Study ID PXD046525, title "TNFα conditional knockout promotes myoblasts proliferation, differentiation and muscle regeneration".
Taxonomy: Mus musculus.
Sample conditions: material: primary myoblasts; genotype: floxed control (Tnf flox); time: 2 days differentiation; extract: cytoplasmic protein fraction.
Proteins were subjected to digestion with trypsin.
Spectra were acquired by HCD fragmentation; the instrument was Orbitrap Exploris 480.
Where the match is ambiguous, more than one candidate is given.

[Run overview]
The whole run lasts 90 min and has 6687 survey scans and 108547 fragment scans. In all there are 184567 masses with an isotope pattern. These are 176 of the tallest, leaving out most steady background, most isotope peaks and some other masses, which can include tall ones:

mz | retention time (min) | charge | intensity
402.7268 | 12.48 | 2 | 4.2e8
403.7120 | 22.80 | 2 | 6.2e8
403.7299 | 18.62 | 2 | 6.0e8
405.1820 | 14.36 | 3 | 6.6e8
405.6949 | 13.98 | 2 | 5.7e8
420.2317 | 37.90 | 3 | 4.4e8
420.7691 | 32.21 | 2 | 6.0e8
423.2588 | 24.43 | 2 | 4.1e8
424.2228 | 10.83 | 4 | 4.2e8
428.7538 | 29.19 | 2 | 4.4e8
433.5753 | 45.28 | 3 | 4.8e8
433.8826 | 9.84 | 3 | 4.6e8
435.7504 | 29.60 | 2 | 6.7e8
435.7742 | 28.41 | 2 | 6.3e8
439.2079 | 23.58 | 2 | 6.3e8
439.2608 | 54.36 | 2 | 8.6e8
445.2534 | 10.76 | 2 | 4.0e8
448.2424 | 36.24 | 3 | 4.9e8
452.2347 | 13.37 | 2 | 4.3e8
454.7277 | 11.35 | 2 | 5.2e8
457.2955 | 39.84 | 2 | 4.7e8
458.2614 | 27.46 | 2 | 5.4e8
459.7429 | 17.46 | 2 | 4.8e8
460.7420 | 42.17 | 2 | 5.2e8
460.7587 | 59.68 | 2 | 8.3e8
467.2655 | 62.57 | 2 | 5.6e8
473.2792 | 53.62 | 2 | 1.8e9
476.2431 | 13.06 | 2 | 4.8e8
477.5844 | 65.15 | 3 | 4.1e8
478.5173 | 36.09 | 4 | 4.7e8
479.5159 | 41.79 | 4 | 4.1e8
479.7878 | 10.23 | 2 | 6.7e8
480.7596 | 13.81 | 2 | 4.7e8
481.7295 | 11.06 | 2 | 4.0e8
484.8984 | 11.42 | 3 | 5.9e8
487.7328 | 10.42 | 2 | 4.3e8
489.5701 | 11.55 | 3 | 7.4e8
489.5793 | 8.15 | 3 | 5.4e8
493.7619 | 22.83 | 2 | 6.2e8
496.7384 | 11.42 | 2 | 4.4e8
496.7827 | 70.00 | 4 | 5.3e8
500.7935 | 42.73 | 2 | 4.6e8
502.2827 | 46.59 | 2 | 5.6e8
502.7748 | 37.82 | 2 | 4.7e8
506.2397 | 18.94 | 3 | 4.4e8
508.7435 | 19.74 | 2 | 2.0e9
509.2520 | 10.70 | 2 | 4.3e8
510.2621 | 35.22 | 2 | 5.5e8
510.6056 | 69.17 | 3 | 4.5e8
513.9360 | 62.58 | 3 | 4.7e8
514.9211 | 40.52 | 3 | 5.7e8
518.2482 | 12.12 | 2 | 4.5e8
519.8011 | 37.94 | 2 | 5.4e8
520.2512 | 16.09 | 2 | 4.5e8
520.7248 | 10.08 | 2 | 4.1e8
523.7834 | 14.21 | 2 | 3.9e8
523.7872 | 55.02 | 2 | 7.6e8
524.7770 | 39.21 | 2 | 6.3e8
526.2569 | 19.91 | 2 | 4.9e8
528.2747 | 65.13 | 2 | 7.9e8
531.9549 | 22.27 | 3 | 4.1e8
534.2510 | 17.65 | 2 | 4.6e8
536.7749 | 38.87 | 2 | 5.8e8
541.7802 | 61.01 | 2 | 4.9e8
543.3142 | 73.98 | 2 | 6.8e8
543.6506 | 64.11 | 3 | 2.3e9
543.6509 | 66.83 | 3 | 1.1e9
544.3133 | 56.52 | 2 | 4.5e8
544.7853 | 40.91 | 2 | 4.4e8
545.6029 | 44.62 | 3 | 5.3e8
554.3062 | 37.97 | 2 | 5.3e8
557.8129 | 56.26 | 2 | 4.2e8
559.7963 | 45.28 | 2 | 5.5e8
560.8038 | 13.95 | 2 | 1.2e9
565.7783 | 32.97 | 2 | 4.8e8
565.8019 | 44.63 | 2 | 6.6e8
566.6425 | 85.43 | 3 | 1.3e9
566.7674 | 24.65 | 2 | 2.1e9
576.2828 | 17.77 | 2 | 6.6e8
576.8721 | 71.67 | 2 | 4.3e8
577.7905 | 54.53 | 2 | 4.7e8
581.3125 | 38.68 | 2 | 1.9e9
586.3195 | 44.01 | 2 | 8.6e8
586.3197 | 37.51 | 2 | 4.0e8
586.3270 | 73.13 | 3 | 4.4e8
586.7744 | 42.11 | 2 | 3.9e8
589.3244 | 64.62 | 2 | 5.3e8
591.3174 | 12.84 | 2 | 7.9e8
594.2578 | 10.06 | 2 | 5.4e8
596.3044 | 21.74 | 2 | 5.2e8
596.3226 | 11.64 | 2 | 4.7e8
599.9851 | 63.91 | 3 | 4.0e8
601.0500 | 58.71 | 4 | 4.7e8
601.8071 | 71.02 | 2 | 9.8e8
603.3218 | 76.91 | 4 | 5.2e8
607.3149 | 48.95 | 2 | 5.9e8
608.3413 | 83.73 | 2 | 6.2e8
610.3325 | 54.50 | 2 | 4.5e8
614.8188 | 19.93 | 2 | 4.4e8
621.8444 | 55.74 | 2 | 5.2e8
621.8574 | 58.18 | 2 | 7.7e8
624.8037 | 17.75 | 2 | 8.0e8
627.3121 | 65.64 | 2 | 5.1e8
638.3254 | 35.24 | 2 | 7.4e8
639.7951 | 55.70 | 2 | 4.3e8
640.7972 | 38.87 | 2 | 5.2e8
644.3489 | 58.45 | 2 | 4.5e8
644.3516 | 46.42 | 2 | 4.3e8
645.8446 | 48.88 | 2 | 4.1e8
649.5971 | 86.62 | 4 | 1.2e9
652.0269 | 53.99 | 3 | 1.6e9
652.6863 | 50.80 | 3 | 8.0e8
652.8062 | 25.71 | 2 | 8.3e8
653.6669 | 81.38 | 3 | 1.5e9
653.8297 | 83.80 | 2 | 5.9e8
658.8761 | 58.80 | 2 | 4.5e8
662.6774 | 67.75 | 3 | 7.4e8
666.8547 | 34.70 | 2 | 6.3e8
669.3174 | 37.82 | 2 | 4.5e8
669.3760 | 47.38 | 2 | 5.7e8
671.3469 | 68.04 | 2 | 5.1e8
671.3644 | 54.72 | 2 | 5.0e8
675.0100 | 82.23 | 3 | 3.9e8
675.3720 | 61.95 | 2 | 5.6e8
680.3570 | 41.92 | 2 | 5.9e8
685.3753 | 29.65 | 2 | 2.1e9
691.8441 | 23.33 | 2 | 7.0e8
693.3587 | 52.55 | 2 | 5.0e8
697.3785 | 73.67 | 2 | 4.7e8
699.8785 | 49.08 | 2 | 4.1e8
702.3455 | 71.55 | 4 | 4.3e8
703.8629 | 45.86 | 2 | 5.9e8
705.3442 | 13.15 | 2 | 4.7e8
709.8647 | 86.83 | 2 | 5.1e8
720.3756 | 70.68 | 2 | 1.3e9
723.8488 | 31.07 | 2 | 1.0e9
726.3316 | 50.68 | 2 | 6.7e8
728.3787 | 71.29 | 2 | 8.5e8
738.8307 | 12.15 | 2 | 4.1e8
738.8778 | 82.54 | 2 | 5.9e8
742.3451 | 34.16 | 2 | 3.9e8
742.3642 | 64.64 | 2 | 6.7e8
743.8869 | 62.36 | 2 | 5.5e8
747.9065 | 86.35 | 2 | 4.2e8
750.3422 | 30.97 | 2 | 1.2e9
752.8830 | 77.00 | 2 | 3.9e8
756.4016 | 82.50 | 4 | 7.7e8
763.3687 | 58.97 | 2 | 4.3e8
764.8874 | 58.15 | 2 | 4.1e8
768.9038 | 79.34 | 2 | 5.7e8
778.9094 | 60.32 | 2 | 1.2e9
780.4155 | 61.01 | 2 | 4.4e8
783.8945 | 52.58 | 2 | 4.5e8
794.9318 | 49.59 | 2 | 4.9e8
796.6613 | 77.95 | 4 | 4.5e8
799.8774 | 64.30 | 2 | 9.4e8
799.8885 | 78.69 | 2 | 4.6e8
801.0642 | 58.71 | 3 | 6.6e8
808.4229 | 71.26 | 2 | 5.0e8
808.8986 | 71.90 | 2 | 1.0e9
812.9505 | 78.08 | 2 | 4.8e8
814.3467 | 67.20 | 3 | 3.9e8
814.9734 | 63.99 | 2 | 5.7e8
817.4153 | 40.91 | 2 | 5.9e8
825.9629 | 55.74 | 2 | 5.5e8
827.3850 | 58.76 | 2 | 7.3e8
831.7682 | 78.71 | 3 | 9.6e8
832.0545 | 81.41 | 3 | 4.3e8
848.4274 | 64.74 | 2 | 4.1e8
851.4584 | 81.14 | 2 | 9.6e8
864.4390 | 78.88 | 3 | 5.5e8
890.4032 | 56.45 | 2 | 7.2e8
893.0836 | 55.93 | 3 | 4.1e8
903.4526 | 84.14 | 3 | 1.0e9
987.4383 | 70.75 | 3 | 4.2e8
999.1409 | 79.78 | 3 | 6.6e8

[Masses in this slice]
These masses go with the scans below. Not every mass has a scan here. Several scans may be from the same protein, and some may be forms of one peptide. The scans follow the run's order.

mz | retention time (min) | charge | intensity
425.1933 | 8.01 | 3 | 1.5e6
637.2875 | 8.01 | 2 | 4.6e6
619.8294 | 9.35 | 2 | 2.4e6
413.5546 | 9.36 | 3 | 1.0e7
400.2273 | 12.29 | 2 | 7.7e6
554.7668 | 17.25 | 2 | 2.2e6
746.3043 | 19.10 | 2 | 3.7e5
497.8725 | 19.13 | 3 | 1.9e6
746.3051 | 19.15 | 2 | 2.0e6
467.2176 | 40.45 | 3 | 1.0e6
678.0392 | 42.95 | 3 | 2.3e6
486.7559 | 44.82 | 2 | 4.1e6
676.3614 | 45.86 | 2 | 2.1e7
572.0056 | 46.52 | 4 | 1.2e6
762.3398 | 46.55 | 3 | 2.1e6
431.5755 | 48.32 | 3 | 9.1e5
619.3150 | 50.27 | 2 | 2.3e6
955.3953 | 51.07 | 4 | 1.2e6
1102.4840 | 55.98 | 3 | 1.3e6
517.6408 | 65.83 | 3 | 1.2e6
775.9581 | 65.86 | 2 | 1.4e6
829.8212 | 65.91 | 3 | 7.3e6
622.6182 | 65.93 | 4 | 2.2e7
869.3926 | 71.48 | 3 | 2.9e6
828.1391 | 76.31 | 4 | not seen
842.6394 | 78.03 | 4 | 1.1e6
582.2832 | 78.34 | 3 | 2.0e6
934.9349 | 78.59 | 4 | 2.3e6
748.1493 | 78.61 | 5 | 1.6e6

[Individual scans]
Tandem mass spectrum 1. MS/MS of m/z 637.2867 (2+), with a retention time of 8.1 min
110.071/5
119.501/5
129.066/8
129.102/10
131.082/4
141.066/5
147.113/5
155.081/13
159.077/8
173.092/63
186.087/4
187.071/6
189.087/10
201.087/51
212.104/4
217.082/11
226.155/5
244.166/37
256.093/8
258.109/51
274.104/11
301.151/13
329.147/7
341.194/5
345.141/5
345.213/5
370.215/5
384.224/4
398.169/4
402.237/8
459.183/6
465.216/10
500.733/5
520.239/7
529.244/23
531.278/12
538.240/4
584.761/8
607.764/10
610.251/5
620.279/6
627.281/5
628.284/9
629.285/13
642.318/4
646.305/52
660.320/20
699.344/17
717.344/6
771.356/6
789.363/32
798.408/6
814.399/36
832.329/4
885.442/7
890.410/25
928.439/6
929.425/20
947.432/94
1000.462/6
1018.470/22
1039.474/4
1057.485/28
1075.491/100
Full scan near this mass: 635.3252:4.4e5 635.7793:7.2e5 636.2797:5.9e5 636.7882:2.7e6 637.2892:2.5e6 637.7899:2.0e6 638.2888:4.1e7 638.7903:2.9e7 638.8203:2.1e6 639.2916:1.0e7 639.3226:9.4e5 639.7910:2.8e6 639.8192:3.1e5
Putative peptide: SEGDSVGDSVHGK
Certainty: 99%
Marked peaks:
mz,ion
147.113,y1 +K
341.194,y3 +HG
642.318,y6 +DSV
699.344,y7 +G
798.408,y8 +V
885.442,y9 +S
1000.462,y10 +D
500.733,y10²⁺
1057.485,y11 +G
529.244,y11²⁺
217.082,b2 +SE
274.104,b3 +G
129.102,y1-H2O
1039.474,y11-H2O
520.239,y11-H2O²⁺
584.761,y12-H2O²⁺
256.093,b3-H2O
189.087,a2
628.284,precursor-H2O²⁺
110.071,H immonium

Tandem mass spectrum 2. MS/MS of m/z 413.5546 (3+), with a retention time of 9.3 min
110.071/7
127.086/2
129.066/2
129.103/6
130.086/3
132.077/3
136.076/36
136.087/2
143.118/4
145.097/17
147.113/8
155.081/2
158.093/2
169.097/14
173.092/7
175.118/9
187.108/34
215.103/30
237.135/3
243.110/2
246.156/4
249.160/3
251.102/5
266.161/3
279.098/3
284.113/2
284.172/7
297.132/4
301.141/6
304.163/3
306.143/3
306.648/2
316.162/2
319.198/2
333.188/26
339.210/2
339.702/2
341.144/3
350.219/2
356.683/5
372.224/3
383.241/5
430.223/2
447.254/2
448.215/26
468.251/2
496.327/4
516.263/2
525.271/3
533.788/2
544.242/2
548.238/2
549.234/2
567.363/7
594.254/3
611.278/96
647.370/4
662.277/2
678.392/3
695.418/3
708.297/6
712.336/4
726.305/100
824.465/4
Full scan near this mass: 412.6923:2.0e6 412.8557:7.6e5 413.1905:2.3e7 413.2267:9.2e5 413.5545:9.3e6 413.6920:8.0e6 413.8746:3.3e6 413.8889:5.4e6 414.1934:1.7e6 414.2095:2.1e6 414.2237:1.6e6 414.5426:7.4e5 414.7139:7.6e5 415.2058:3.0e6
Putative peptide: TANQEQAIVHK
Certainty: 99%
Marked peaks:
mz,ion
147.113,y1 +K
284.172,y2 +H
383.241,y3 +V
496.327,y4 +I
567.363,y5 +A
695.418,y6 +Q
824.465,y7 +E
533.788,y9²⁺ +NQ
173.092,b2 +TA
544.242,b5 +NQE
129.103,y1-H2O
130.086,y1-NH3
266.161,y2-H2O
678.392,y6-NH3
339.702,y6-NH3²⁺
468.251,y8-NH3²⁺
525.271,y9-NH3²⁺
155.081,b2-H2O
726.305,b7-NH3
145.097,a2
350.219,internal IVH
110.071,H immonium

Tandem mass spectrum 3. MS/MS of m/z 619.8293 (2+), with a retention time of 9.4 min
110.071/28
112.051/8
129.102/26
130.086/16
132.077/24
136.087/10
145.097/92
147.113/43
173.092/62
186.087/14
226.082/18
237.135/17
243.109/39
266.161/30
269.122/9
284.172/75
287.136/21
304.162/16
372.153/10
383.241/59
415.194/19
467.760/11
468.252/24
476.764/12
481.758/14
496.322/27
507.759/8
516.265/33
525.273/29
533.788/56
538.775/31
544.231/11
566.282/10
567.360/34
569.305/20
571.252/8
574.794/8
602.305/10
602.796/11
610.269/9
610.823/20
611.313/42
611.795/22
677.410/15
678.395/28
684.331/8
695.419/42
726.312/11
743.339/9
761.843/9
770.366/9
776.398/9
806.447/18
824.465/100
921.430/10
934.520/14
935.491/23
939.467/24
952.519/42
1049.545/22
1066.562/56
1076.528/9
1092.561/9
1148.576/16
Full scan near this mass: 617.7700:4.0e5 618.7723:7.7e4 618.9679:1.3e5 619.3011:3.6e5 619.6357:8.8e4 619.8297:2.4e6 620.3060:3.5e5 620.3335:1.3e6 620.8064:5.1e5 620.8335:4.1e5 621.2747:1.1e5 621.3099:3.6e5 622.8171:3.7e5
The same neutral mass as scan 2, in a different charge state and at about the same time. Recurring here: scan 2's y1, y2, y3, y4, y5, y6, y7 and y9²⁺.
Putative peptide: TANQEQAIVHK
Certainty: 99%
Marked peaks:
mz,ion
147.113,y1 +K
284.172,y2 +H
383.241,y3 +V
496.322,y4 +I
567.360,y5 +A
695.419,y6 +Q
824.465,y7 +E
952.519,y8 +Q
476.764,y8²⁺
1066.562,y9 +N
533.788,y9²⁺
569.305,y10²⁺ +A
173.092,b2 +TA
287.136,b3 +N
415.194,b4 +Q
544.231,b5 +E
743.339,b7 +QA
129.102,y1-H2O
130.086,y1-NH3
266.161,y2-H2O
678.395,y6-NH3
806.447,y7-H2O
934.520,y8-H2O
935.491,y8-NH3
467.760,y8-H2O²⁺
468.252,y8-NH3²⁺
1049.545,y9-NH3
525.273,y9-NH3²⁺
269.122,b3-H2O
726.312,b7-NH3
145.097,a2
610.823,precursor-H2O²⁺
611.313,precursor-NH3²⁺
186.087,internal AN
237.135,internal VH
243.109,internal NQ
372.153,internal NQE
110.071,H immonium

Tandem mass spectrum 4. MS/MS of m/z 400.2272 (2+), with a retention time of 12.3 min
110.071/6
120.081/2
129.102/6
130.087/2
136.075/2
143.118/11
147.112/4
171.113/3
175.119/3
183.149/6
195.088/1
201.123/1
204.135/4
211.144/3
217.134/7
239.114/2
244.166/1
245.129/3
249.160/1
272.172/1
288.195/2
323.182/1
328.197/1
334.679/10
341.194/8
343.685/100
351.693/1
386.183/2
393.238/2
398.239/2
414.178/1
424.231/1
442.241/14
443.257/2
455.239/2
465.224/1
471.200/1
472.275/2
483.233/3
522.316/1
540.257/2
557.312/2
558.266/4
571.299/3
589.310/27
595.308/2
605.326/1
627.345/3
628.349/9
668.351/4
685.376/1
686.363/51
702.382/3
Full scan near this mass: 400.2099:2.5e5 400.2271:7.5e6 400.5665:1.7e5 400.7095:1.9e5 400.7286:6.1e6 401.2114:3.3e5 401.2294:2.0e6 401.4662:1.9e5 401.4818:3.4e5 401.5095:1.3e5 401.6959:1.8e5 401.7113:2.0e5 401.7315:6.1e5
Putative peptide: IPFTHGK
Certainty: 99%
Marked peaks:
mz,ion
147.112,y1 +K
204.135,y2 +G
341.194,y3 +H
442.241,y4 +T
589.310,y5 +F
686.363,y6 +P
343.685,y6²⁺
211.144,b2 +IP
129.102,y1-H2O
130.087,y1-NH3
323.182,y3-H2O
424.231,y4-H2O
571.299,y5-H2O
668.351,y6-H2O
334.679,y6-H2O²⁺
183.149,a2
195.088,internal HG
217.134,internal PF-CO
239.114,internal TH
245.129,internal PF
386.183,internal FTH
483.233,internal PFTH
540.257,internal PFTHG
110.071,H immonium
120.081,F immonium

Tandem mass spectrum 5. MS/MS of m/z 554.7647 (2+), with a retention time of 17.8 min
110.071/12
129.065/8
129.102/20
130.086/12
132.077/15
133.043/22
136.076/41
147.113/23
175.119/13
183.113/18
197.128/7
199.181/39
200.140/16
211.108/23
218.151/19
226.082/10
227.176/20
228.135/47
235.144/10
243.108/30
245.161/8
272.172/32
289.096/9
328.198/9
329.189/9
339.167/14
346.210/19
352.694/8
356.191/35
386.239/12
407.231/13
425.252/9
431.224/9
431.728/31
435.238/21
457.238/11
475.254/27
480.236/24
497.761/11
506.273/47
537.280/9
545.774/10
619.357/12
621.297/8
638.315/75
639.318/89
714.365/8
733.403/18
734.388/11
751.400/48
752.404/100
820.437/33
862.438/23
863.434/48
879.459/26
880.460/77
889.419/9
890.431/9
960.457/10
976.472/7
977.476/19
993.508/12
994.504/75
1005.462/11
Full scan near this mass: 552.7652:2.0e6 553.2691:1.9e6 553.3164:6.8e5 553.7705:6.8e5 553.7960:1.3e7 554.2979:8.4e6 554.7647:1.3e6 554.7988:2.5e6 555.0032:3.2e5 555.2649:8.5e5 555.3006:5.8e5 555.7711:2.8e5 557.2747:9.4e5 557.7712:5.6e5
Putative peptide: AGC[+57.0215]SNIAYPR
Certainty: 99%
Marked peaks:
mz,ion
175.119,y1 +R
272.172,y2 +P
435.238,y3 +Y
506.273,y4 +A
619.357,y5 +I
733.403,y6 +N
820.437,y7 +S
129.065,b2 +AG
289.096,b3 +C[+57.0215]
133.043,C(cam) immonium
136.076,Y immonium
Likely co-fragmented peptide: INQLYEQAK [z=2] - y1 147.113, y2 218.151, b2 228.135, y3 346.210, b3 356.191, y4 475.254, y5 638.315, y6 751.400, y7 879.459, y8 993.508

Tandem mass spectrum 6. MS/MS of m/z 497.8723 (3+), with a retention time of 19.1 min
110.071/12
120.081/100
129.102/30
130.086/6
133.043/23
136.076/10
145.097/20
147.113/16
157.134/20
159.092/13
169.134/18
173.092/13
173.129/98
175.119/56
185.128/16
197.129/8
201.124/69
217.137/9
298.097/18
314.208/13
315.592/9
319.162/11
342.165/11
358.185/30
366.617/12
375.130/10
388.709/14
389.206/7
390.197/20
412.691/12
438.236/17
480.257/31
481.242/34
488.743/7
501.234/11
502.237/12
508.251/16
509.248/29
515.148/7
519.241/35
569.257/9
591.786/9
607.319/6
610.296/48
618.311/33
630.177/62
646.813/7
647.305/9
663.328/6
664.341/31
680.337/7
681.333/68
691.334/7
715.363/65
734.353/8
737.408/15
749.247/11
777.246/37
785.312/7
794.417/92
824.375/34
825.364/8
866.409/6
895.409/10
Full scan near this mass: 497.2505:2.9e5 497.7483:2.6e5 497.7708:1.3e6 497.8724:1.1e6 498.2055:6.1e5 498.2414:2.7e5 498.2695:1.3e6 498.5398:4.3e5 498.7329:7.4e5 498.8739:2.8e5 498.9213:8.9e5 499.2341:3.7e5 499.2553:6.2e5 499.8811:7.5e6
Putative peptide: C[+57.0215]HGC[+57.0215]DFPVEAGDK
Certainty: 99%
Marked peaks:
mz,ion
147.113,y1 +K
319.162,y3 +GD
390.197,y4 +A
519.241,y5 +E
618.311,y6 +V
715.363,y7 +P
358.185,y7²⁺
298.097,b2 +C[+57.0215]H
515.148,b4 +GC[+57.0215]
630.177,b5 +D
315.592,b5²⁺
777.246,b6 +F
129.102,y1-H2O
130.086,y1-NH3
501.234,y5-H2O
133.043,a1
749.247,a6
569.257,internal PVEAGD
110.071,H immonium
120.081,F immonium
Likely co-fragmented peptide: TAC[+57.0215]GVGEFR [z=2] - b2 173.092, y1 175.119, y4 508.251, y5 607.319, y6 664.341, y7 824.375, y8 895.409

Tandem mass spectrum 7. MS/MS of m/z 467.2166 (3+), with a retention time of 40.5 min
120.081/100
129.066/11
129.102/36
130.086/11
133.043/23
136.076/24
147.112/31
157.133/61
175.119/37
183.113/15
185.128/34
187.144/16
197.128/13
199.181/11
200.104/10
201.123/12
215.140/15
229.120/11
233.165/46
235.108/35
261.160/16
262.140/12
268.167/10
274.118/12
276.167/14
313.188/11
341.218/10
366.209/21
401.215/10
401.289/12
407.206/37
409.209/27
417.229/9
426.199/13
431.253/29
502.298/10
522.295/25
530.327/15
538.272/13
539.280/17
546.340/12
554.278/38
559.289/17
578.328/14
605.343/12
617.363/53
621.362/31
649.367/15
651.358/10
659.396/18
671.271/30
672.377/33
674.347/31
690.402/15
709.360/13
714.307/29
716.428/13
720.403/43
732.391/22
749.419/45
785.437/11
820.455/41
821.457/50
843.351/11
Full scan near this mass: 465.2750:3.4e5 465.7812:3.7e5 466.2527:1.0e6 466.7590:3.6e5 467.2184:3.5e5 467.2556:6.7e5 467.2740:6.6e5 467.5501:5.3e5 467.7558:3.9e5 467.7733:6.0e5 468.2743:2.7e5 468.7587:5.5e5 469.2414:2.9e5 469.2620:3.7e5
Putative peptide: EKDAIEC[+57.0215]FMTR
Certainty: 99%
Marked peaks:
mz,ion
175.119,y1 +R
276.167,y2 +T
407.206,y3 +M
554.278,y4 +F
714.307,y5 +C[+57.0215]
843.351,y6 +E
426.199,b4-H2O
539.280,b5-H2O
120.081,F immonium
133.043,C(cam) immonium
Likely co-fragmented peptide: ITAFVVER [z=2] - b2 215.140, y4 502.298, y5 649.367, y6 720.403, y7 821.457

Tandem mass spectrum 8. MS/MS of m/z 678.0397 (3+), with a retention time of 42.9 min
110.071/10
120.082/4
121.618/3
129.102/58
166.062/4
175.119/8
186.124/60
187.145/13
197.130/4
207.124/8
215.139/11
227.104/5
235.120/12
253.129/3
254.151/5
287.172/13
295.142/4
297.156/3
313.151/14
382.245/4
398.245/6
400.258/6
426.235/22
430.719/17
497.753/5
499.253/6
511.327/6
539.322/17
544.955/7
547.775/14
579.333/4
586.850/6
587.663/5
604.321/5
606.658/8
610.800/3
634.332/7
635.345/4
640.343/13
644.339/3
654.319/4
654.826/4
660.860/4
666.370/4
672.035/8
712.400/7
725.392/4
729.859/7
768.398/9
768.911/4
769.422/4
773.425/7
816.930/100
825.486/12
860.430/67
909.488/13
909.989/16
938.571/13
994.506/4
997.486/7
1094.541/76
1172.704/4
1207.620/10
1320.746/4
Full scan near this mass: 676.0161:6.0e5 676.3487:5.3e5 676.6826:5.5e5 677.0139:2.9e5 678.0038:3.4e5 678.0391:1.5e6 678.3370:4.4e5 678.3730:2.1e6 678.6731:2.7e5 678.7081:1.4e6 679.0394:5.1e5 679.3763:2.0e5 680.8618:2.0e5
Putative peptide: LTGKPSQILPHPELC[+57.0215]SVR
Certainty: 99%
Marked peaks:
mz,ion
175.119,y1 +R
634.332,y5
860.430,y7 +PE
430.719,y7²⁺
997.486,y8 +H
499.253,y8²⁺
1094.541,y9 +P
547.775,y9²⁺
1207.620,y10 +L
604.321,y10²⁺
660.860,y11²⁺ +I
768.398,y13²⁺ +SQ
816.930,y14²⁺ +P
909.488,y16²⁺ +GK
606.658,y16³⁺
640.343,y17³⁺ +T
215.139,b2 +LT
400.258,b4 +GK
712.400,b7 +PSQ
825.486,b8 +I
938.571,b9 +L
586.850,b11²⁺ +PH
197.130,b2-H2O
254.151,b3-H2O
382.245,b4-H2O
187.145,a2
672.035,precursor-H2O³⁺
186.124,internal GK
207.124,internal PH-CO
227.104,internal PE
235.120,internal PH
287.172,internal TGK
295.142,internal PSQ-H2O
313.151,internal PSQ
426.235,internal PSQI
539.322,internal PSQIL
110.071,H immonium
909.989,y16²⁺ M+1

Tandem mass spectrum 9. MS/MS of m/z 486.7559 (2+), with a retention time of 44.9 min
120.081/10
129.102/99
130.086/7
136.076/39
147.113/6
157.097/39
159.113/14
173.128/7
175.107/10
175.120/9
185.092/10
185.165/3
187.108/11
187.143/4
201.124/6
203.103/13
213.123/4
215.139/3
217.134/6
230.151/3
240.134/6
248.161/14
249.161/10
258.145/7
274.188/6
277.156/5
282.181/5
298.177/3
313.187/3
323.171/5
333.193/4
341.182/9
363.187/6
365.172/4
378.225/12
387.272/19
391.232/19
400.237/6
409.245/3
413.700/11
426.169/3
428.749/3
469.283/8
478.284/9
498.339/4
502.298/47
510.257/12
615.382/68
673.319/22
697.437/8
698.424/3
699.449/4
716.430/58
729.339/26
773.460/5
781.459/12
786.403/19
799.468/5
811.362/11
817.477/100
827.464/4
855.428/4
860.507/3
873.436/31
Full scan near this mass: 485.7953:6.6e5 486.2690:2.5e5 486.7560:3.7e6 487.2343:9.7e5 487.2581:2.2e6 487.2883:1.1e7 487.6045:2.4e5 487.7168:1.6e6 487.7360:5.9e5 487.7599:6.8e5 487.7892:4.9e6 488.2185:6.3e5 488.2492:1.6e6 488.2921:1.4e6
Putative peptide: VSLYFDTK
Certainty: 99%
Marked peaks:
mz,ion
147.113,y1 +K
248.161,y2 +T
363.187,y3 +D
510.257,y4 +F
673.319,y5 +Y
786.403,y6 +L
873.436,y7 +S
187.108,b2 +VS
129.102,y1-H2O
130.086,y1-NH3
230.151,y2-H2O
855.428,y7-H2O
282.181,b3-H2O
159.113,a2
426.169,internal YFD
120.081,F immonium
136.076,Y immonium

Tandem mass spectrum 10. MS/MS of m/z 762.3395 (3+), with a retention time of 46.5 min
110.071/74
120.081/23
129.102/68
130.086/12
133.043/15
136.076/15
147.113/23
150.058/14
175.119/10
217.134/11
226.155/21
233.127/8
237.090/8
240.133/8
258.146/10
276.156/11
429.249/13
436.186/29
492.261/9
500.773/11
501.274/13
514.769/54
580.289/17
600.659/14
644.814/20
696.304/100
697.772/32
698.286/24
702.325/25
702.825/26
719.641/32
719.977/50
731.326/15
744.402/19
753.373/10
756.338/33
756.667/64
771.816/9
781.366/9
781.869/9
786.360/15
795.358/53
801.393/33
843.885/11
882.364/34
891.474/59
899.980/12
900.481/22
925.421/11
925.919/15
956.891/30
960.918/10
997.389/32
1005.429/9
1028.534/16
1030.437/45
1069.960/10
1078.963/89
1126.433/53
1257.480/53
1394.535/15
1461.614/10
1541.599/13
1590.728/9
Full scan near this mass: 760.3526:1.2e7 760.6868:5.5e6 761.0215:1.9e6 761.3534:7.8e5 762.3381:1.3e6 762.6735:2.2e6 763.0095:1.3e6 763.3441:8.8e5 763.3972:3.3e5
Putative peptide: KPFGNSLFHMEDGEPYC[+57.0215]EK
Certainty: 99%
Marked peaks:
mz,ion
147.113,y1 +K
276.156,y2 +E
436.186,y3 +C[+57.0215]
696.304,y5 +PY
882.364,y7 +GE
997.389,y8 +D
1126.433,y9 +E
1257.480,y10 +M
1394.535,y11 +H
697.772,y11²⁺
1541.599,y12 +F
956.891,y16²⁺
1030.437,y17²⁺ +F
1078.963,y18²⁺ +P
719.641,y18³⁺
226.155,b2 +KP
744.402,b7
891.474,b8 +F
1028.534,b9 +H
514.769,b9²⁺
580.289,b10²⁺ +M
644.814,b11²⁺ +E
702.325,b12²⁺ +D
795.358,b14²⁺ +GE
843.885,b15²⁺ +P
925.421,b16²⁺ +Y
1005.429,b17²⁺ +C[+57.0215]
1069.960,b18²⁺ +E
129.102,y1-H2O
130.086,y1-NH3
258.146,y2-H2O
786.360,b14-H2O²⁺
756.338,precursor-H2O³⁺
756.667,precursor-NH3³⁺
110.071,H immonium
120.081,F immonium
133.043,C(cam) immonium
136.076,Y immonium
702.825,b12²⁺ M+1
719.977,y18³⁺ M+1
925.919,b16²⁺ M+1

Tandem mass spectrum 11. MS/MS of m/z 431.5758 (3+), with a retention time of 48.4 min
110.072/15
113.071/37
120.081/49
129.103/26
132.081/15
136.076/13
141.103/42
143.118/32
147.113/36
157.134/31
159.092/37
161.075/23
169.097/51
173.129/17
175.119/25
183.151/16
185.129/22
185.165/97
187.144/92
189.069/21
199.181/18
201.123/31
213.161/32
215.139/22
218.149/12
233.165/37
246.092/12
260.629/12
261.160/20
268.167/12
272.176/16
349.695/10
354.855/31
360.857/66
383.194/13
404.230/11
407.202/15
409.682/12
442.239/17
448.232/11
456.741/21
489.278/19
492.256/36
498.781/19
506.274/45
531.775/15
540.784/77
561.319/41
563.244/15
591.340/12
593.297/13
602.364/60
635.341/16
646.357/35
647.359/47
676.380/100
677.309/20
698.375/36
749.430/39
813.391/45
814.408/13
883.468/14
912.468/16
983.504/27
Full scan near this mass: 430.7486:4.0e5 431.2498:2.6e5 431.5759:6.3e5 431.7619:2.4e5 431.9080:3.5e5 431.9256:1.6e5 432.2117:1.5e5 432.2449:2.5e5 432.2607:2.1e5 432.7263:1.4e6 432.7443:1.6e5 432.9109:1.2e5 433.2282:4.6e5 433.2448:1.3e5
Putative peptide: VLPAVDHSIWR
Certainty: 99%
Marked peaks:
mz,ion
175.119,y1 +R
561.319,y4 +SIW
698.375,y5 +H
349.695,y5²⁺
813.391,y6 +D
407.202,y6²⁺
912.468,y7 +V
456.741,y7²⁺
983.504,y8 +A
492.256,y8²⁺
540.784,y9²⁺ +P
360.857,y9³⁺
213.161,b2 +VL
448.232,y7-NH3²⁺
531.775,y9-H2O²⁺
185.165,a2
268.167,internal PAV
383.194,internal PAVD
110.072,H immonium
159.092,W immonium

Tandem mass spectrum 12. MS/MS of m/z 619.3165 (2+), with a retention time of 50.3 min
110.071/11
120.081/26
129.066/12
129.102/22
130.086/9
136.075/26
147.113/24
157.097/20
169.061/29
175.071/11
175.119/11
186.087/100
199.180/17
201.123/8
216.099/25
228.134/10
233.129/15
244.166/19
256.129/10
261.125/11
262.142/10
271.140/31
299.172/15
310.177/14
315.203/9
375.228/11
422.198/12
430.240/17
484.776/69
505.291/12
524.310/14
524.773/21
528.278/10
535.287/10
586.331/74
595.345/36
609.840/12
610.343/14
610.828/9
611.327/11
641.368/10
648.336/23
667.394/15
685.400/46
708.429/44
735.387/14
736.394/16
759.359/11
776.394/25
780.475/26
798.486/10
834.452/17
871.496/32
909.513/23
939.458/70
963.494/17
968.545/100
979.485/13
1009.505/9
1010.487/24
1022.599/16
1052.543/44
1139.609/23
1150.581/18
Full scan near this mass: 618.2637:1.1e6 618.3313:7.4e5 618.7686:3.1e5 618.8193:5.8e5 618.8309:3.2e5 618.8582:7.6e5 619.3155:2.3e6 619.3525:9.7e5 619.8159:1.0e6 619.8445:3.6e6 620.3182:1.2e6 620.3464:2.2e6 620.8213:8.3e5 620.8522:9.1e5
Putative peptide: GQIYQSWLDK
Certainty: 99%
Marked peaks:
mz,ion
147.113,y1 +K
262.142,y2 +D
375.228,y3 +L
648.336,y5 +SW
776.394,y6 +Q
939.458,y7 +Y
1052.543,y8 +I
186.087,b2 +GQ
299.172,b3 +I
129.102,y1-H2O
130.086,y1-NH3
169.061,b2-NH3
136.075,Y immonium

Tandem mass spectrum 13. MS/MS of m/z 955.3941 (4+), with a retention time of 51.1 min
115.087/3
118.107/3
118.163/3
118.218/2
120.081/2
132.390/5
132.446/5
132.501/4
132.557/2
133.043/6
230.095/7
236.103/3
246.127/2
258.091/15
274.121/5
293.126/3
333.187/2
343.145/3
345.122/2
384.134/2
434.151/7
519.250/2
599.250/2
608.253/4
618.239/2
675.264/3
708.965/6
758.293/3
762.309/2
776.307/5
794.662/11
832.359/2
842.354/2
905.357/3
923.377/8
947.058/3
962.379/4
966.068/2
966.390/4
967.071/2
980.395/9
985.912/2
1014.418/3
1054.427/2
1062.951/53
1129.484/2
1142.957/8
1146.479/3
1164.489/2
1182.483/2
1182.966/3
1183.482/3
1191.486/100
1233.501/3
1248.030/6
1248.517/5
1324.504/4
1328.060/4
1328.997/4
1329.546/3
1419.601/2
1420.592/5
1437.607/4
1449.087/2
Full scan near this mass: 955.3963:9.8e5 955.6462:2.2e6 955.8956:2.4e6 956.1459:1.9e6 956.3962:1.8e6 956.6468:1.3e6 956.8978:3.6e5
Putative peptide: LC[+57.0215]C[+57.0215]PSGTFGPSC[+57.0215]LPC[+57.0215]PGGTERPC[+57.0215]GGYGQC[+57.0215]EGEGTR
Certainty: 99%
Marked peaks:
mz,ion
333.187,y3 +GTR
519.250,y5 +GE
842.354,y15²⁺
985.912,y18²⁺ +GTE
1014.418,y19²⁺ +G
1062.951,y20²⁺ +P
708.965,y20³⁺
1142.957,y21²⁺ +C[+57.0215]
762.309,y21³⁺
1191.486,y22²⁺ +P
794.662,y22³⁺
1248.030,y23²⁺ +L
832.359,y23³⁺
1328.060,y24²⁺ +C[+57.0215]
947.058,y26³⁺ +PS
966.068,y27³⁺ +G
1182.483,y33³⁺
274.121,b2 +LC[+57.0215]
434.151,b3 +C[+57.0215]
618.239,b5 +PS
675.264,b6 +G
776.307,b7 +T
923.377,b8 +F
980.395,b9 +G
1164.489,b11 +PS
1324.504,b12 +C[+57.0215]
1437.607,b13 +L
1146.479,b21²⁺
1054.427,y20-NH3²⁺
1182.966,y22-NH3²⁺
758.293,b7-H2O
905.357,b8-H2O
962.379,b9-H2O
1419.601,b13-H2O
246.127,a2
230.095,internal C[+57.0215]P-CO
258.091,internal C[+57.0215]P
345.122,internal C[+57.0215]PS
120.081,F immonium
133.043,C(cam) immonium

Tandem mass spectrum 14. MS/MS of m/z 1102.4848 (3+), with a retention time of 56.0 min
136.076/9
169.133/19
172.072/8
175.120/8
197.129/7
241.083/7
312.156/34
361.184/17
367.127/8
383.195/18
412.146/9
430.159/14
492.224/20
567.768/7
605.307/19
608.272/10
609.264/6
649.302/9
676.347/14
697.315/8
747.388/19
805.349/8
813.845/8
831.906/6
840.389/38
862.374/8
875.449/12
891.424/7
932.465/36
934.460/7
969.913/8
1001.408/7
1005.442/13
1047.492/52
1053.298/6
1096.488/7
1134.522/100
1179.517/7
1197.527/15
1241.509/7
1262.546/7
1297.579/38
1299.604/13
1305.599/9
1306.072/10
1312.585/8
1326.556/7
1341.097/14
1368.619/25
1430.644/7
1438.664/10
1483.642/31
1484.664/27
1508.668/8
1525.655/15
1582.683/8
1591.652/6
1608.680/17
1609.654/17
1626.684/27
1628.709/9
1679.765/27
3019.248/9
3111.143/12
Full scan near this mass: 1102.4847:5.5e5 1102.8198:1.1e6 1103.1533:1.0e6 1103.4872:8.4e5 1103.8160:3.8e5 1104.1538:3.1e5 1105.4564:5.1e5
Putative peptide: EEGNPVASMGHSEAETPVDAYSN[+0.9840]GQAALMGER
Certainty: 99%
Marked peaks:
mz,ion
175.120,y1 +R
361.184,y3 +GE
492.224,y4 +M
605.307,y5 +L
676.347,y6 +A
747.388,y7 +A
875.449,y8 +Q
932.465,y9 +G
1047.492,y10 +N[+0.9840]
1134.522,y11 +S
567.768,y11²⁺
1297.579,y12 +Y
649.302,y12²⁺
1368.619,y13 +A
1483.642,y14 +D
1679.765,y16 +PV
840.389,y16²⁺
1438.664,y28²⁺
430.159,b4
697.315,b7 +PVA
1626.684,b16
813.845,b16²⁺
862.374,b17²⁺ +P
241.083,b2-H2O
412.146,b4-H2O
608.272,b6-H2O
1608.680,b16-H2O
1609.654,b16-NH3
1096.488,precursor-H2O³⁺
169.133,internal PV-CO
172.072,internal GN
197.129,internal PV
312.156,internal PVD
383.195,internal PVDA
136.076,Y immonium

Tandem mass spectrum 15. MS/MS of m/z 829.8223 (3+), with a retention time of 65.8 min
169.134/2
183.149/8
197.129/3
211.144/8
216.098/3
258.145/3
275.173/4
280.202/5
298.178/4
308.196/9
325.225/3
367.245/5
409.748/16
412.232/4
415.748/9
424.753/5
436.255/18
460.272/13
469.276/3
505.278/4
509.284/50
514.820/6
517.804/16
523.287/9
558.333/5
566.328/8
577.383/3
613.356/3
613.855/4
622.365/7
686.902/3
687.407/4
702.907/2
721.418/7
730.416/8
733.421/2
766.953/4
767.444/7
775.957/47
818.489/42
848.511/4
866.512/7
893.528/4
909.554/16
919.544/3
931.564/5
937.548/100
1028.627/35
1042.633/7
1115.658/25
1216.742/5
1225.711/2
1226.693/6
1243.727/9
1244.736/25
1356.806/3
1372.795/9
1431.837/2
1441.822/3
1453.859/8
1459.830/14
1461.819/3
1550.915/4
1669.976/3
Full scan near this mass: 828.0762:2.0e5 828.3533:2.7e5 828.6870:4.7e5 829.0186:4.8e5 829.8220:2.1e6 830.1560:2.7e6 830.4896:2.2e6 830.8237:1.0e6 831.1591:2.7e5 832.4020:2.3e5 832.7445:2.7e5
Putative peptide: RPIPISTTAPPIQSPLPVIPHQK
Certainty: 99%
Marked peaks:
mz,ion
275.173,y2 +QK
412.232,y3 +H
509.284,y4 +P
622.365,y5 +I
818.489,y7 +PV
409.748,y7²⁺
931.564,y8 +L
1028.627,y9 +P
514.820,y9²⁺
1115.658,y10 +S
558.333,y10²⁺
1243.727,y11 +Q
1356.806,y12 +I
1453.859,y13 +P
1550.915,y14 +P
775.957,y14²⁺
367.245,b3 +RPI
577.383,b5 +PI
866.512,b8 +STT
937.548,b9 +A
469.276,b9²⁺
517.804,b10²⁺ +P
566.328,b11²⁺ +P
1244.736,b12 +I
1372.795,b13 +Q
686.902,b13²⁺
1459.830,b14 +S
730.416,b14²⁺
1669.976,b16 +PL
258.145,y2-NH3
1225.711,y11-H2O
1226.693,y11-NH3
613.356,y11-H2O²⁺
766.953,y14-H2O²⁺
767.444,y14-NH3²⁺
424.753,b8-H2O²⁺
919.544,b9-H2O
460.272,b9-H2O²⁺
1441.822,b14-H2O
721.418,b14-H2O²⁺
909.554,a9
1216.742,a12
1431.837,a14
169.134,internal PV-CO
183.149,internal PI-CO
197.129,internal PV
211.144,internal PI
216.098,internal QS
298.178,internal PIS
308.196,internal PIP
436.255,internal PPIQ
523.287,internal PPIQS
613.855,y11-H2O²⁺ M+1
687.407,b13²⁺ M+1

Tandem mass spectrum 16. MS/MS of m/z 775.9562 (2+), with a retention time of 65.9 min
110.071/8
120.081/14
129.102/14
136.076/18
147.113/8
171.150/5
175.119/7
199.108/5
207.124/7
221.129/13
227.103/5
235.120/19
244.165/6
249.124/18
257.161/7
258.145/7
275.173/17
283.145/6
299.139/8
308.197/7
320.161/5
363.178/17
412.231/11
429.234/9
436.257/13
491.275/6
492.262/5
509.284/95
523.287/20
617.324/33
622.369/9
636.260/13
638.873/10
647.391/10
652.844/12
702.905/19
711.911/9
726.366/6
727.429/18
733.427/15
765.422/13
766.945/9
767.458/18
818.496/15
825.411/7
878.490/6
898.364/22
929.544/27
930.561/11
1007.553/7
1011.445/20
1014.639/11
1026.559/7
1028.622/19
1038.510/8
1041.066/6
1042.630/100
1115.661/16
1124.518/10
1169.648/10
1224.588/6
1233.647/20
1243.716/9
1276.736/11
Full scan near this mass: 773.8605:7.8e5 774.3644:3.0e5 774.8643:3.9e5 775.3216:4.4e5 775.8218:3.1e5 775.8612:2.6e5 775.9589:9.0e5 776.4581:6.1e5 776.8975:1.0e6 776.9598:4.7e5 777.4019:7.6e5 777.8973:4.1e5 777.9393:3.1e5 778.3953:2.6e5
Against scan 15, this peptide measures about 936.55 Da lighter. The peaks in common include scan 15's y2, y3, y4, y5, y7, y9, y10 and y11. Moved by the same mass: scan 15's b12 to 308.197 (b3 here), b13 to 436.257 (b4 here), b14 to 523.287 (b5 here), b16 to 733.427 (b7 here).
Putative peptide: PPIQSPLPVIPHQK
Certainty: 99%
Marked peaks:
mz,ion
147.113,y1 +K
275.173,y2 +Q
412.231,y3 +H
509.284,y4 +P
622.369,y5 +I
818.496,y7 +PV
1028.622,y9 +PL
1115.661,y10 +S
1243.716,y11 +Q
727.429,y13²⁺ +PI
308.197,b3 +PPI
436.257,b4 +Q
523.287,b5 +S
733.427,b7 +PL
929.544,b9 +PV
1042.630,b10 +I
1276.736,b12 +PH
638.873,b12²⁺
702.905,b13²⁺ +Q
129.102,y1-H2O
257.161,y2-H2O
258.145,y2-NH3
491.275,y4-H2O
492.262,y4-NH3
1014.639,a10
766.945,precursor-H2O²⁺
207.124,internal PH-CO
235.120,internal PH
363.178,internal PHQ
110.071,H immonium

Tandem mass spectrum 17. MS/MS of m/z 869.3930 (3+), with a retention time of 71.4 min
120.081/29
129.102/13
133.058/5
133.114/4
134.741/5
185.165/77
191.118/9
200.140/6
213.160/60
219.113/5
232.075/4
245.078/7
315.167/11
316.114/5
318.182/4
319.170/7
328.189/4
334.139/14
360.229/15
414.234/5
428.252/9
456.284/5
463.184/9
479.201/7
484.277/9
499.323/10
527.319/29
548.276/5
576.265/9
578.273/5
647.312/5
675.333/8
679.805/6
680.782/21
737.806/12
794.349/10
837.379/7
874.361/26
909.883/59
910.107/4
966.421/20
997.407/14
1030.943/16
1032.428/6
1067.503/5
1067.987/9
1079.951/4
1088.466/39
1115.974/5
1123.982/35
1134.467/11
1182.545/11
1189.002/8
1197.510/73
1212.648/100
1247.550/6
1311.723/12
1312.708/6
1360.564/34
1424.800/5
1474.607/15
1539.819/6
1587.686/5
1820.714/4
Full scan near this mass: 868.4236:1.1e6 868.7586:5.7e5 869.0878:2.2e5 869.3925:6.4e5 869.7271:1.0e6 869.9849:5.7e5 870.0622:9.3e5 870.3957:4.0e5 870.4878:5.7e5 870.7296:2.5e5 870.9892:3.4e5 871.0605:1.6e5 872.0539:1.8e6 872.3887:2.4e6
Putative peptide: IVFADEIAC[+57.0215]INPEHC[+57.0215]MQVC[+57.0215]GSR
Certainty: 99%
Marked peaks:
mz,ion
319.170,y3 +GSR
479.201,y4 +C[+57.0215]
578.273,y5 +V
837.379,y7 +MQ
997.407,y8 +C[+57.0215]
1134.467,y9 +H
1360.564,y11 +PE
680.782,y11²⁺
1474.607,y12 +N
737.806,y12²⁺
1587.686,y13 +I
794.349,y13²⁺
874.361,y14²⁺ +C[+57.0215]
909.883,y15²⁺ +A
966.421,y16²⁺ +I
1030.943,y17²⁺ +E
1088.466,y18²⁺ +D
1123.982,y19²⁺ +A
1197.510,y20²⁺ +F
213.160,b2 +IV
360.229,b3 +F
675.333,b6 +ADE
1079.951,y18-NH3²⁺
1189.002,y20-NH3²⁺
185.165,a2
191.118,internal FA-CO
219.113,internal FA
232.075,internal AC[+57.0215]
245.078,internal DE
316.114,internal ADE
318.182,internal VFA
334.139,internal FAD
463.184,internal FADE
120.081,F immonium
Likely co-fragmented peptide: AKDIVPGDIVEIAVGDK [z=2] - b2 200.140, b3 315.167, b4 428.252, b5 527.319, y12 1212.648, y13 1311.723, y14 1424.800

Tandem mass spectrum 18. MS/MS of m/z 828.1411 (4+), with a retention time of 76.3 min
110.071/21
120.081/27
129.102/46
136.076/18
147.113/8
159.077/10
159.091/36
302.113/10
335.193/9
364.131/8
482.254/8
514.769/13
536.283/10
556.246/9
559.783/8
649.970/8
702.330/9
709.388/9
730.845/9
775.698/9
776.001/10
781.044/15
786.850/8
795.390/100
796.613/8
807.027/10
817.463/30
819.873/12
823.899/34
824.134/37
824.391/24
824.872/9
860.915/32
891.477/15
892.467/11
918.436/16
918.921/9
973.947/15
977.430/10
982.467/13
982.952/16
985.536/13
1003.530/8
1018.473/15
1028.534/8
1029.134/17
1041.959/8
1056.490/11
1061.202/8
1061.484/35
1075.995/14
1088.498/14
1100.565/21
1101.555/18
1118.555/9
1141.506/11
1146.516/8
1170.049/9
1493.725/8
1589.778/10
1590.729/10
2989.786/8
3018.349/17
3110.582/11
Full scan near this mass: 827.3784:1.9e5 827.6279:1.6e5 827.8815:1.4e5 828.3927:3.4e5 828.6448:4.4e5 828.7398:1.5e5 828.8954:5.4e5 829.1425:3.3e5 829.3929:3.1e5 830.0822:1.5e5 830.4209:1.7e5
Against scan 10, this peptide measures about 1024.54 Da heavier. Recurring here: scan 10's b8, b9, b9²⁺, b12²⁺ and y1.
Putative peptide: KPFGNSLFHMEDGEPYCEKDYINLFSTK
Certainty: 90%
Marked peaks:
mz,ion
147.113,y1 +K
335.193,y3 +ST
482.254,y4 +F
709.388,y6 +NL
985.536,y8 +YI
1100.565,y9 +D
860.915,y14²⁺
1075.995,y18²⁺
1141.506,y19²⁺ +M
807.027,y20³⁺ +H
891.477,b8
1028.534,b9 +H
514.769,b9²⁺
702.330,b12²⁺ +MED
730.845,b13²⁺ +G
129.102,y1-H2O
786.850,b14-NH3²⁺
364.131,internal PYC
110.071,H immonium
120.081,F immonium
136.076,Y immonium

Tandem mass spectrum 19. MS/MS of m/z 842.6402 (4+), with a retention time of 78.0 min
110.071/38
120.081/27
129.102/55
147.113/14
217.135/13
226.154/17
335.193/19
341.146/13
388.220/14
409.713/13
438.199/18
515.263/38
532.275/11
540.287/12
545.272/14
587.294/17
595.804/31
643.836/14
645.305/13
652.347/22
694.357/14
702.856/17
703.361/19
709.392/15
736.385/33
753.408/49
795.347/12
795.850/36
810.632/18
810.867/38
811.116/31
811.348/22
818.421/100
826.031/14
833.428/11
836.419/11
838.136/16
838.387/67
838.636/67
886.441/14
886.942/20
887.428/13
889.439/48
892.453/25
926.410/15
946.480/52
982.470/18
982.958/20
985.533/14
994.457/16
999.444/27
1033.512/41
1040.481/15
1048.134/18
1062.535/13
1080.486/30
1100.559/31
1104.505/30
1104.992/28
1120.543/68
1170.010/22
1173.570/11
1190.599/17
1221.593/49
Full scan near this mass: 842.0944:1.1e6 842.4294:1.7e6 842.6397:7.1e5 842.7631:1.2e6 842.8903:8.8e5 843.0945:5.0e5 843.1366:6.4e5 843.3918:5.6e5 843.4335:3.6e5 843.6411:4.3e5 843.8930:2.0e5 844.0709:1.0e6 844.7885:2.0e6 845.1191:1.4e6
Relative to scan 18, this peptide measures about 58.00 Da heavier. The peaks in common include that scan's y1, y3, y6, y8 and y9.
Putative peptide: KPFGN[+0.9840]SLFHMEDGEPYC[+57.0215]EKDYINLFSTK
Certainty: 95%
Marked peaks:
mz,ion
147.113,y1 +K
335.193,y3 +ST
709.392,y6 +NLF
985.533,y8 +YI
1100.559,y9 +D
889.439,y14²⁺
982.470,y16²⁺ +GE
1104.505,y18²⁺ +ED
1170.010,y19²⁺ +M
826.031,y20³⁺ +H
1048.134,y26³⁺
1080.486,y27³⁺ +P
226.154,b2 +KP
545.272,b5 +FGN[+0.9840]
892.453,b8 +SLF
515.263,b9²⁺ +H
645.305,b11²⁺ +ME
795.850,b14²⁺ +DGE
129.102,y1-H2O
838.136,precursor-H2O⁴⁺
838.387,precursor-NH3⁴⁺
110.071,H immonium
120.081,F immonium
838.636,precursor-NH3⁴⁺ M+1

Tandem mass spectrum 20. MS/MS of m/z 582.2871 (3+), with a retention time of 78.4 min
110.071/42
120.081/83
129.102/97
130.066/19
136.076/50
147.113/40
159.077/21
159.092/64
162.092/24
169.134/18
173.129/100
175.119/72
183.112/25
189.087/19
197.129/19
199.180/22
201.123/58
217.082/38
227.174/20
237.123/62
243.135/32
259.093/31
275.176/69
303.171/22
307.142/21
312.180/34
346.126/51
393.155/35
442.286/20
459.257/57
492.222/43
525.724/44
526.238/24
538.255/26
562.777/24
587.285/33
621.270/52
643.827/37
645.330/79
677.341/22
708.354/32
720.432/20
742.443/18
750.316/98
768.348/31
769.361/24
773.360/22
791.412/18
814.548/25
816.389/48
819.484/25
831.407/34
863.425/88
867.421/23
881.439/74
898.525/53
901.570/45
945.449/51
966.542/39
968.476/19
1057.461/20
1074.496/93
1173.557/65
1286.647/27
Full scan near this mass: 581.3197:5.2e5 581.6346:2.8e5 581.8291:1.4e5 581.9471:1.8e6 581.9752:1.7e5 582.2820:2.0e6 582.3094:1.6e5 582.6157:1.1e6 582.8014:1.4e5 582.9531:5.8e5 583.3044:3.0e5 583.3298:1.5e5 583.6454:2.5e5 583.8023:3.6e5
Putative peptide: LSEELVENWWFHR
Certainty: 99%
Marked peaks:
mz,ion
175.119,y1 +R
312.180,y2 +H
645.330,y4 +WF
831.407,y5 +W
945.449,y6 +N
1074.496,y7 +E
1173.557,y8 +V
587.285,y8²⁺
1286.647,y9 +L
643.827,y9²⁺
708.354,y10²⁺ +E
816.389,y12²⁺ +SE
201.123,b2 +LS
1057.461,y7-NH3
183.112,b2-H2O
173.129,a2
346.126,internal SEE
110.071,H immonium
120.081,F immonium
159.092,W immonium

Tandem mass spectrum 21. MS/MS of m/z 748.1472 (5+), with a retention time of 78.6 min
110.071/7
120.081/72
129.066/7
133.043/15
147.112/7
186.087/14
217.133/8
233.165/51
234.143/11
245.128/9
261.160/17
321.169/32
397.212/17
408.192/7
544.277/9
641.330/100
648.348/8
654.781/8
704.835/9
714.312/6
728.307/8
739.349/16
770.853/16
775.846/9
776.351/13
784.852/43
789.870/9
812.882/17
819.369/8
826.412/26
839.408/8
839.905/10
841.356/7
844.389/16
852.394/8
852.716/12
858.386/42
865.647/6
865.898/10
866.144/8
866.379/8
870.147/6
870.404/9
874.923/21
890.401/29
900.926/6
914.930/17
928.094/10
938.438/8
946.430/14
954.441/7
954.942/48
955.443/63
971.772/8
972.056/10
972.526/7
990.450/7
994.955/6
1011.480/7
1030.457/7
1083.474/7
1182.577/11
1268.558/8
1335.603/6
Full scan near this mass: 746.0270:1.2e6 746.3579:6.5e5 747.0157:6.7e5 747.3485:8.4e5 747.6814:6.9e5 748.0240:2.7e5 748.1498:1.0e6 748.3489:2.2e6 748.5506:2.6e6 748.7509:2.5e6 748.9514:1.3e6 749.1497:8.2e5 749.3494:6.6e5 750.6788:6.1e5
Putative peptide: FIEALGHTWHDTC[+57.0215]FIC[+57.0215]AVC[+57.0215]HVNLEGQPFYSK
Certainty: 99%
Marked peaks:
mz,ion
147.112,y1 +K
234.143,y2 +S
397.212,y3 +Y
544.277,y4 +F
641.330,y5 +P
321.169,y5²⁺
826.412,y7 +GQ
955.443,y8 +E
1182.577,y10 +NL
789.870,y13²⁺ +C[+57.0215]HV
839.408,y14²⁺ +V
874.923,y15²⁺ +A
954.942,y16²⁺ +C[+57.0215]
1011.480,y17²⁺ +I
990.450,y24³⁺
261.160,b2 +FI
704.835,b12²⁺
784.852,b13²⁺ +C[+57.0215]
858.386,b14²⁺ +F
914.930,b15²⁺ +I
994.955,b16²⁺ +C[+57.0215]
1030.457,b17²⁺ +A
819.369,b20³⁺ +VC[+57.0215]H
852.394,b21³⁺ +V
890.401,b22³⁺ +N
928.094,b23³⁺ +L
938.438,y8-NH3
946.430,y16-NH3²⁺
775.846,b13-H2O²⁺
233.165,a2
186.087,internal GQ
217.133,internal PF-CO
245.128,internal PF
408.192,internal PFY
110.071,H immonium
120.081,F immonium
133.043,C(cam) immonium
776.351,b13-H2O²⁺ M+1
839.905,y14²⁺ M+1

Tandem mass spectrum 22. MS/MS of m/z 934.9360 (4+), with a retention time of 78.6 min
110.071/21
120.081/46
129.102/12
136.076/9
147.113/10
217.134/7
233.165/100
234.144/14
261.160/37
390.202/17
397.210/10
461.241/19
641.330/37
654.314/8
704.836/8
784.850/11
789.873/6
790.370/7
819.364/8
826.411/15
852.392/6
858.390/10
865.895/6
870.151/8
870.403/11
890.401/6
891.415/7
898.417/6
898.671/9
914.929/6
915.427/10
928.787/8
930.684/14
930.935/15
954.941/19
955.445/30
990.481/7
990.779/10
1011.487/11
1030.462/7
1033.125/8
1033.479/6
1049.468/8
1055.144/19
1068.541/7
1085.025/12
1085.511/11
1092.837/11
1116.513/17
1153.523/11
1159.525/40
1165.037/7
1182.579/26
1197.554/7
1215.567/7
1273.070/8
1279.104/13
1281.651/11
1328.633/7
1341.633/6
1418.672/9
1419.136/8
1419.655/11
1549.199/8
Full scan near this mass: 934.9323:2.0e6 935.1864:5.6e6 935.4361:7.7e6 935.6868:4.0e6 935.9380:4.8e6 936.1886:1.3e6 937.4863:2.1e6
The same neutral mass as scan 21, at another charge and at about the same time. The peaks in common include that scan's y3, y5, y7, y8, y10, y13²⁺, y16²⁺ and y17²⁺.
Putative peptide: FIEALGHTWHDTC[+57.0215]FIC[+57.0215]AVC[+57.0215]HVNLEGQPFYSK
Certainty: 99%
Marked peaks:
mz,ion
147.113,y1 +K
234.144,y2 +S
397.210,y3 +Y
641.330,y5 +PF
826.411,y7 +GQ
955.445,y8 +E
1068.541,y9 +L
1182.579,y10 +N
1281.651,y11 +V
789.873,y13²⁺ +C[+57.0215]H
954.941,y16²⁺ +C[+57.0215]AV
1011.487,y17²⁺ +I
1085.025,y18²⁺ +F
1165.037,y19²⁺ +C[+57.0215]
1215.567,y20²⁺ +T
1273.070,y21²⁺ +D
1055.144,y26³⁺
1092.837,y27³⁺ +L
1116.513,y28³⁺ +A
1159.525,y29³⁺ +E
261.160,b2 +FI
390.202,b3 +E
461.241,b4 +A
654.314,b11²⁺
704.836,b12²⁺ +T
784.850,b13²⁺ +C[+57.0215]
858.390,b14²⁺ +F
914.929,b15²⁺ +I
1030.462,b17²⁺ +C[+57.0215]A
819.364,b20³⁺ +VC[+57.0215]H
852.392,b21³⁺ +V
890.401,b22³⁺ +N
1197.554,b30³⁺
129.102,y1-H2O
233.165,a2
930.684,precursor-NH3⁴⁺
110.071,H immonium
120.081,F immonium
136.076,Y immonium
790.370,y13²⁺ M+1
915.427,b15²⁺ M+1
930.935,precursor-NH3⁴⁺ M+1

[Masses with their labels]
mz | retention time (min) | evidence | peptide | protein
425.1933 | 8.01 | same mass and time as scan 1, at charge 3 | SEGDSVGDSVHGK | Rer1
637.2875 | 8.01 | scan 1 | SEGDSVGDSVHGK | Rer1
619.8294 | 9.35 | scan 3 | TANQEQAIVHK | Smyd5
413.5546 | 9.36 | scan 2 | TANQEQAIVHK | Smyd5
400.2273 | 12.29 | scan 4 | IPFTHGK | Rer1
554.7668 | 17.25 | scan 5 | AGC[+57.0215]SNIAYPR | Slc5a3
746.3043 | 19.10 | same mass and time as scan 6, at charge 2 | C[+57.0215]HGC[+57.0215]DFPVEAGDK | Ldb3
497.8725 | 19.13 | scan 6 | C[+57.0215]HGC[+57.0215]DFPVEAGDK | Ldb3
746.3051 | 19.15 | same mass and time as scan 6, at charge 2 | C[+57.0215]HGC[+57.0215]DFPVEAGDK | Ldb3
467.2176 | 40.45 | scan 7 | EKDAIEC[+57.0215]FMTR | Abhd17b
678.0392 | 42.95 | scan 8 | LTGKPSQILPHPELC[+57.0215]SVR | Smyd5
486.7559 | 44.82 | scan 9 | VSLYFDTK | Psmd11
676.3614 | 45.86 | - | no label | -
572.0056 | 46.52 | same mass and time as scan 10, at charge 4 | KPFGNSLFHMEDGEPYC[+57.0215]EK | Ldb3
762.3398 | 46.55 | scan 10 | KPFGNSLFHMEDGEPYC[+57.0215]EK | Ldb3
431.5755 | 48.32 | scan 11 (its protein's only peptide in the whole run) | VLPAVDHSIWR | Slc35c1 (rests on one peptide)
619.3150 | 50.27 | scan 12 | GQIYQSWLDK | Rer1
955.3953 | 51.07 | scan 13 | LC[+57.0215]C[+57.0215]PSGTFGPSC[+57.0215]LPC[+57.0215]PGGTERPC[+57.0215]GGYGQC[+57.0215]EGEGTR | Creld1
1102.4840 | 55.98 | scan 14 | EEGNPVASMGHSEAETPVDAYSN[+0.9840]GQAALMGER | Slc5a3
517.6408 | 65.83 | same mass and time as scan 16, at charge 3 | PPIQSPLPVIPHQK | Ldb3
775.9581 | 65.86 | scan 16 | PPIQSPLPVIPHQK | Ldb3
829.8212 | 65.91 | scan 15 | RPIPISTTAPPIQSPLPVIPHQK | Ldb3
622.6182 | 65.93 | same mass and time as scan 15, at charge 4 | RPIPISTTAPPIQSPLPVIPHQK | Ldb3
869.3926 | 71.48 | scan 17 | IVFADEIAC[+57.0215]INPEHC[+57.0215]MQVC[+57.0215]GSR | Slc5a3
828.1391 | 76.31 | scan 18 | KPFGNSLFHMEDGEPYCEKDYINLFSTK | Ldb3
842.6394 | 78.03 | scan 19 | KPFGN[+0.9840]SLFHMEDGEPYC[+57.0215]EKDYINLFSTK | Ldb3
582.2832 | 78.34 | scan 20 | LSEELVENWWFHR | Creld1
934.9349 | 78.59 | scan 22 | FIEALGHTWHDTC[+57.0215]FIC[+57.0215]AVC[+57.0215]HVNLEGQPFYSK | Ldb3
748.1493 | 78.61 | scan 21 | FIEALGHTWHDTC[+57.0215]FIC[+57.0215]AVC[+57.0215]HVNLEGQPFYSK | Ldb3

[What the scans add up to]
- Scans 1, 4 and 12: 3 peptides of Protein RER1 (Rer1, Q9CQU3). These scans cover residues 2-14, 26-35 and 175-181 of its 196 residues.
- Scans 2, 3 and 8: 2 peptides of Protein-lysine N-trimethyltransferase SMYD5 (Smyd5, Q3TYX3). These scans cover residues 87-104 and 196-206 of its 416 residues.
- Scans 5, 14 and 17: 3 peptides of Sodium/myo-inositol cotransporter (Slc5a3, Q9JKZ2). These scans cover residues 322-353 and 611-642 of its 718 residues.
- Scans 6, 10, 15, 16, 18, 19, 21 and 22: 6 peptides of LIM domain-binding protein 3 (Ldb3, Q9JKS4). These scans cover residues 85-107 and 637-708 of its 723 residues.
- Scans 13 and 20: 2 peptides of Protein disulfide isomerase Creld1 (Creld1, Q91XD7). These scans cover residues 111-123 and 141-175 of its 420 residues.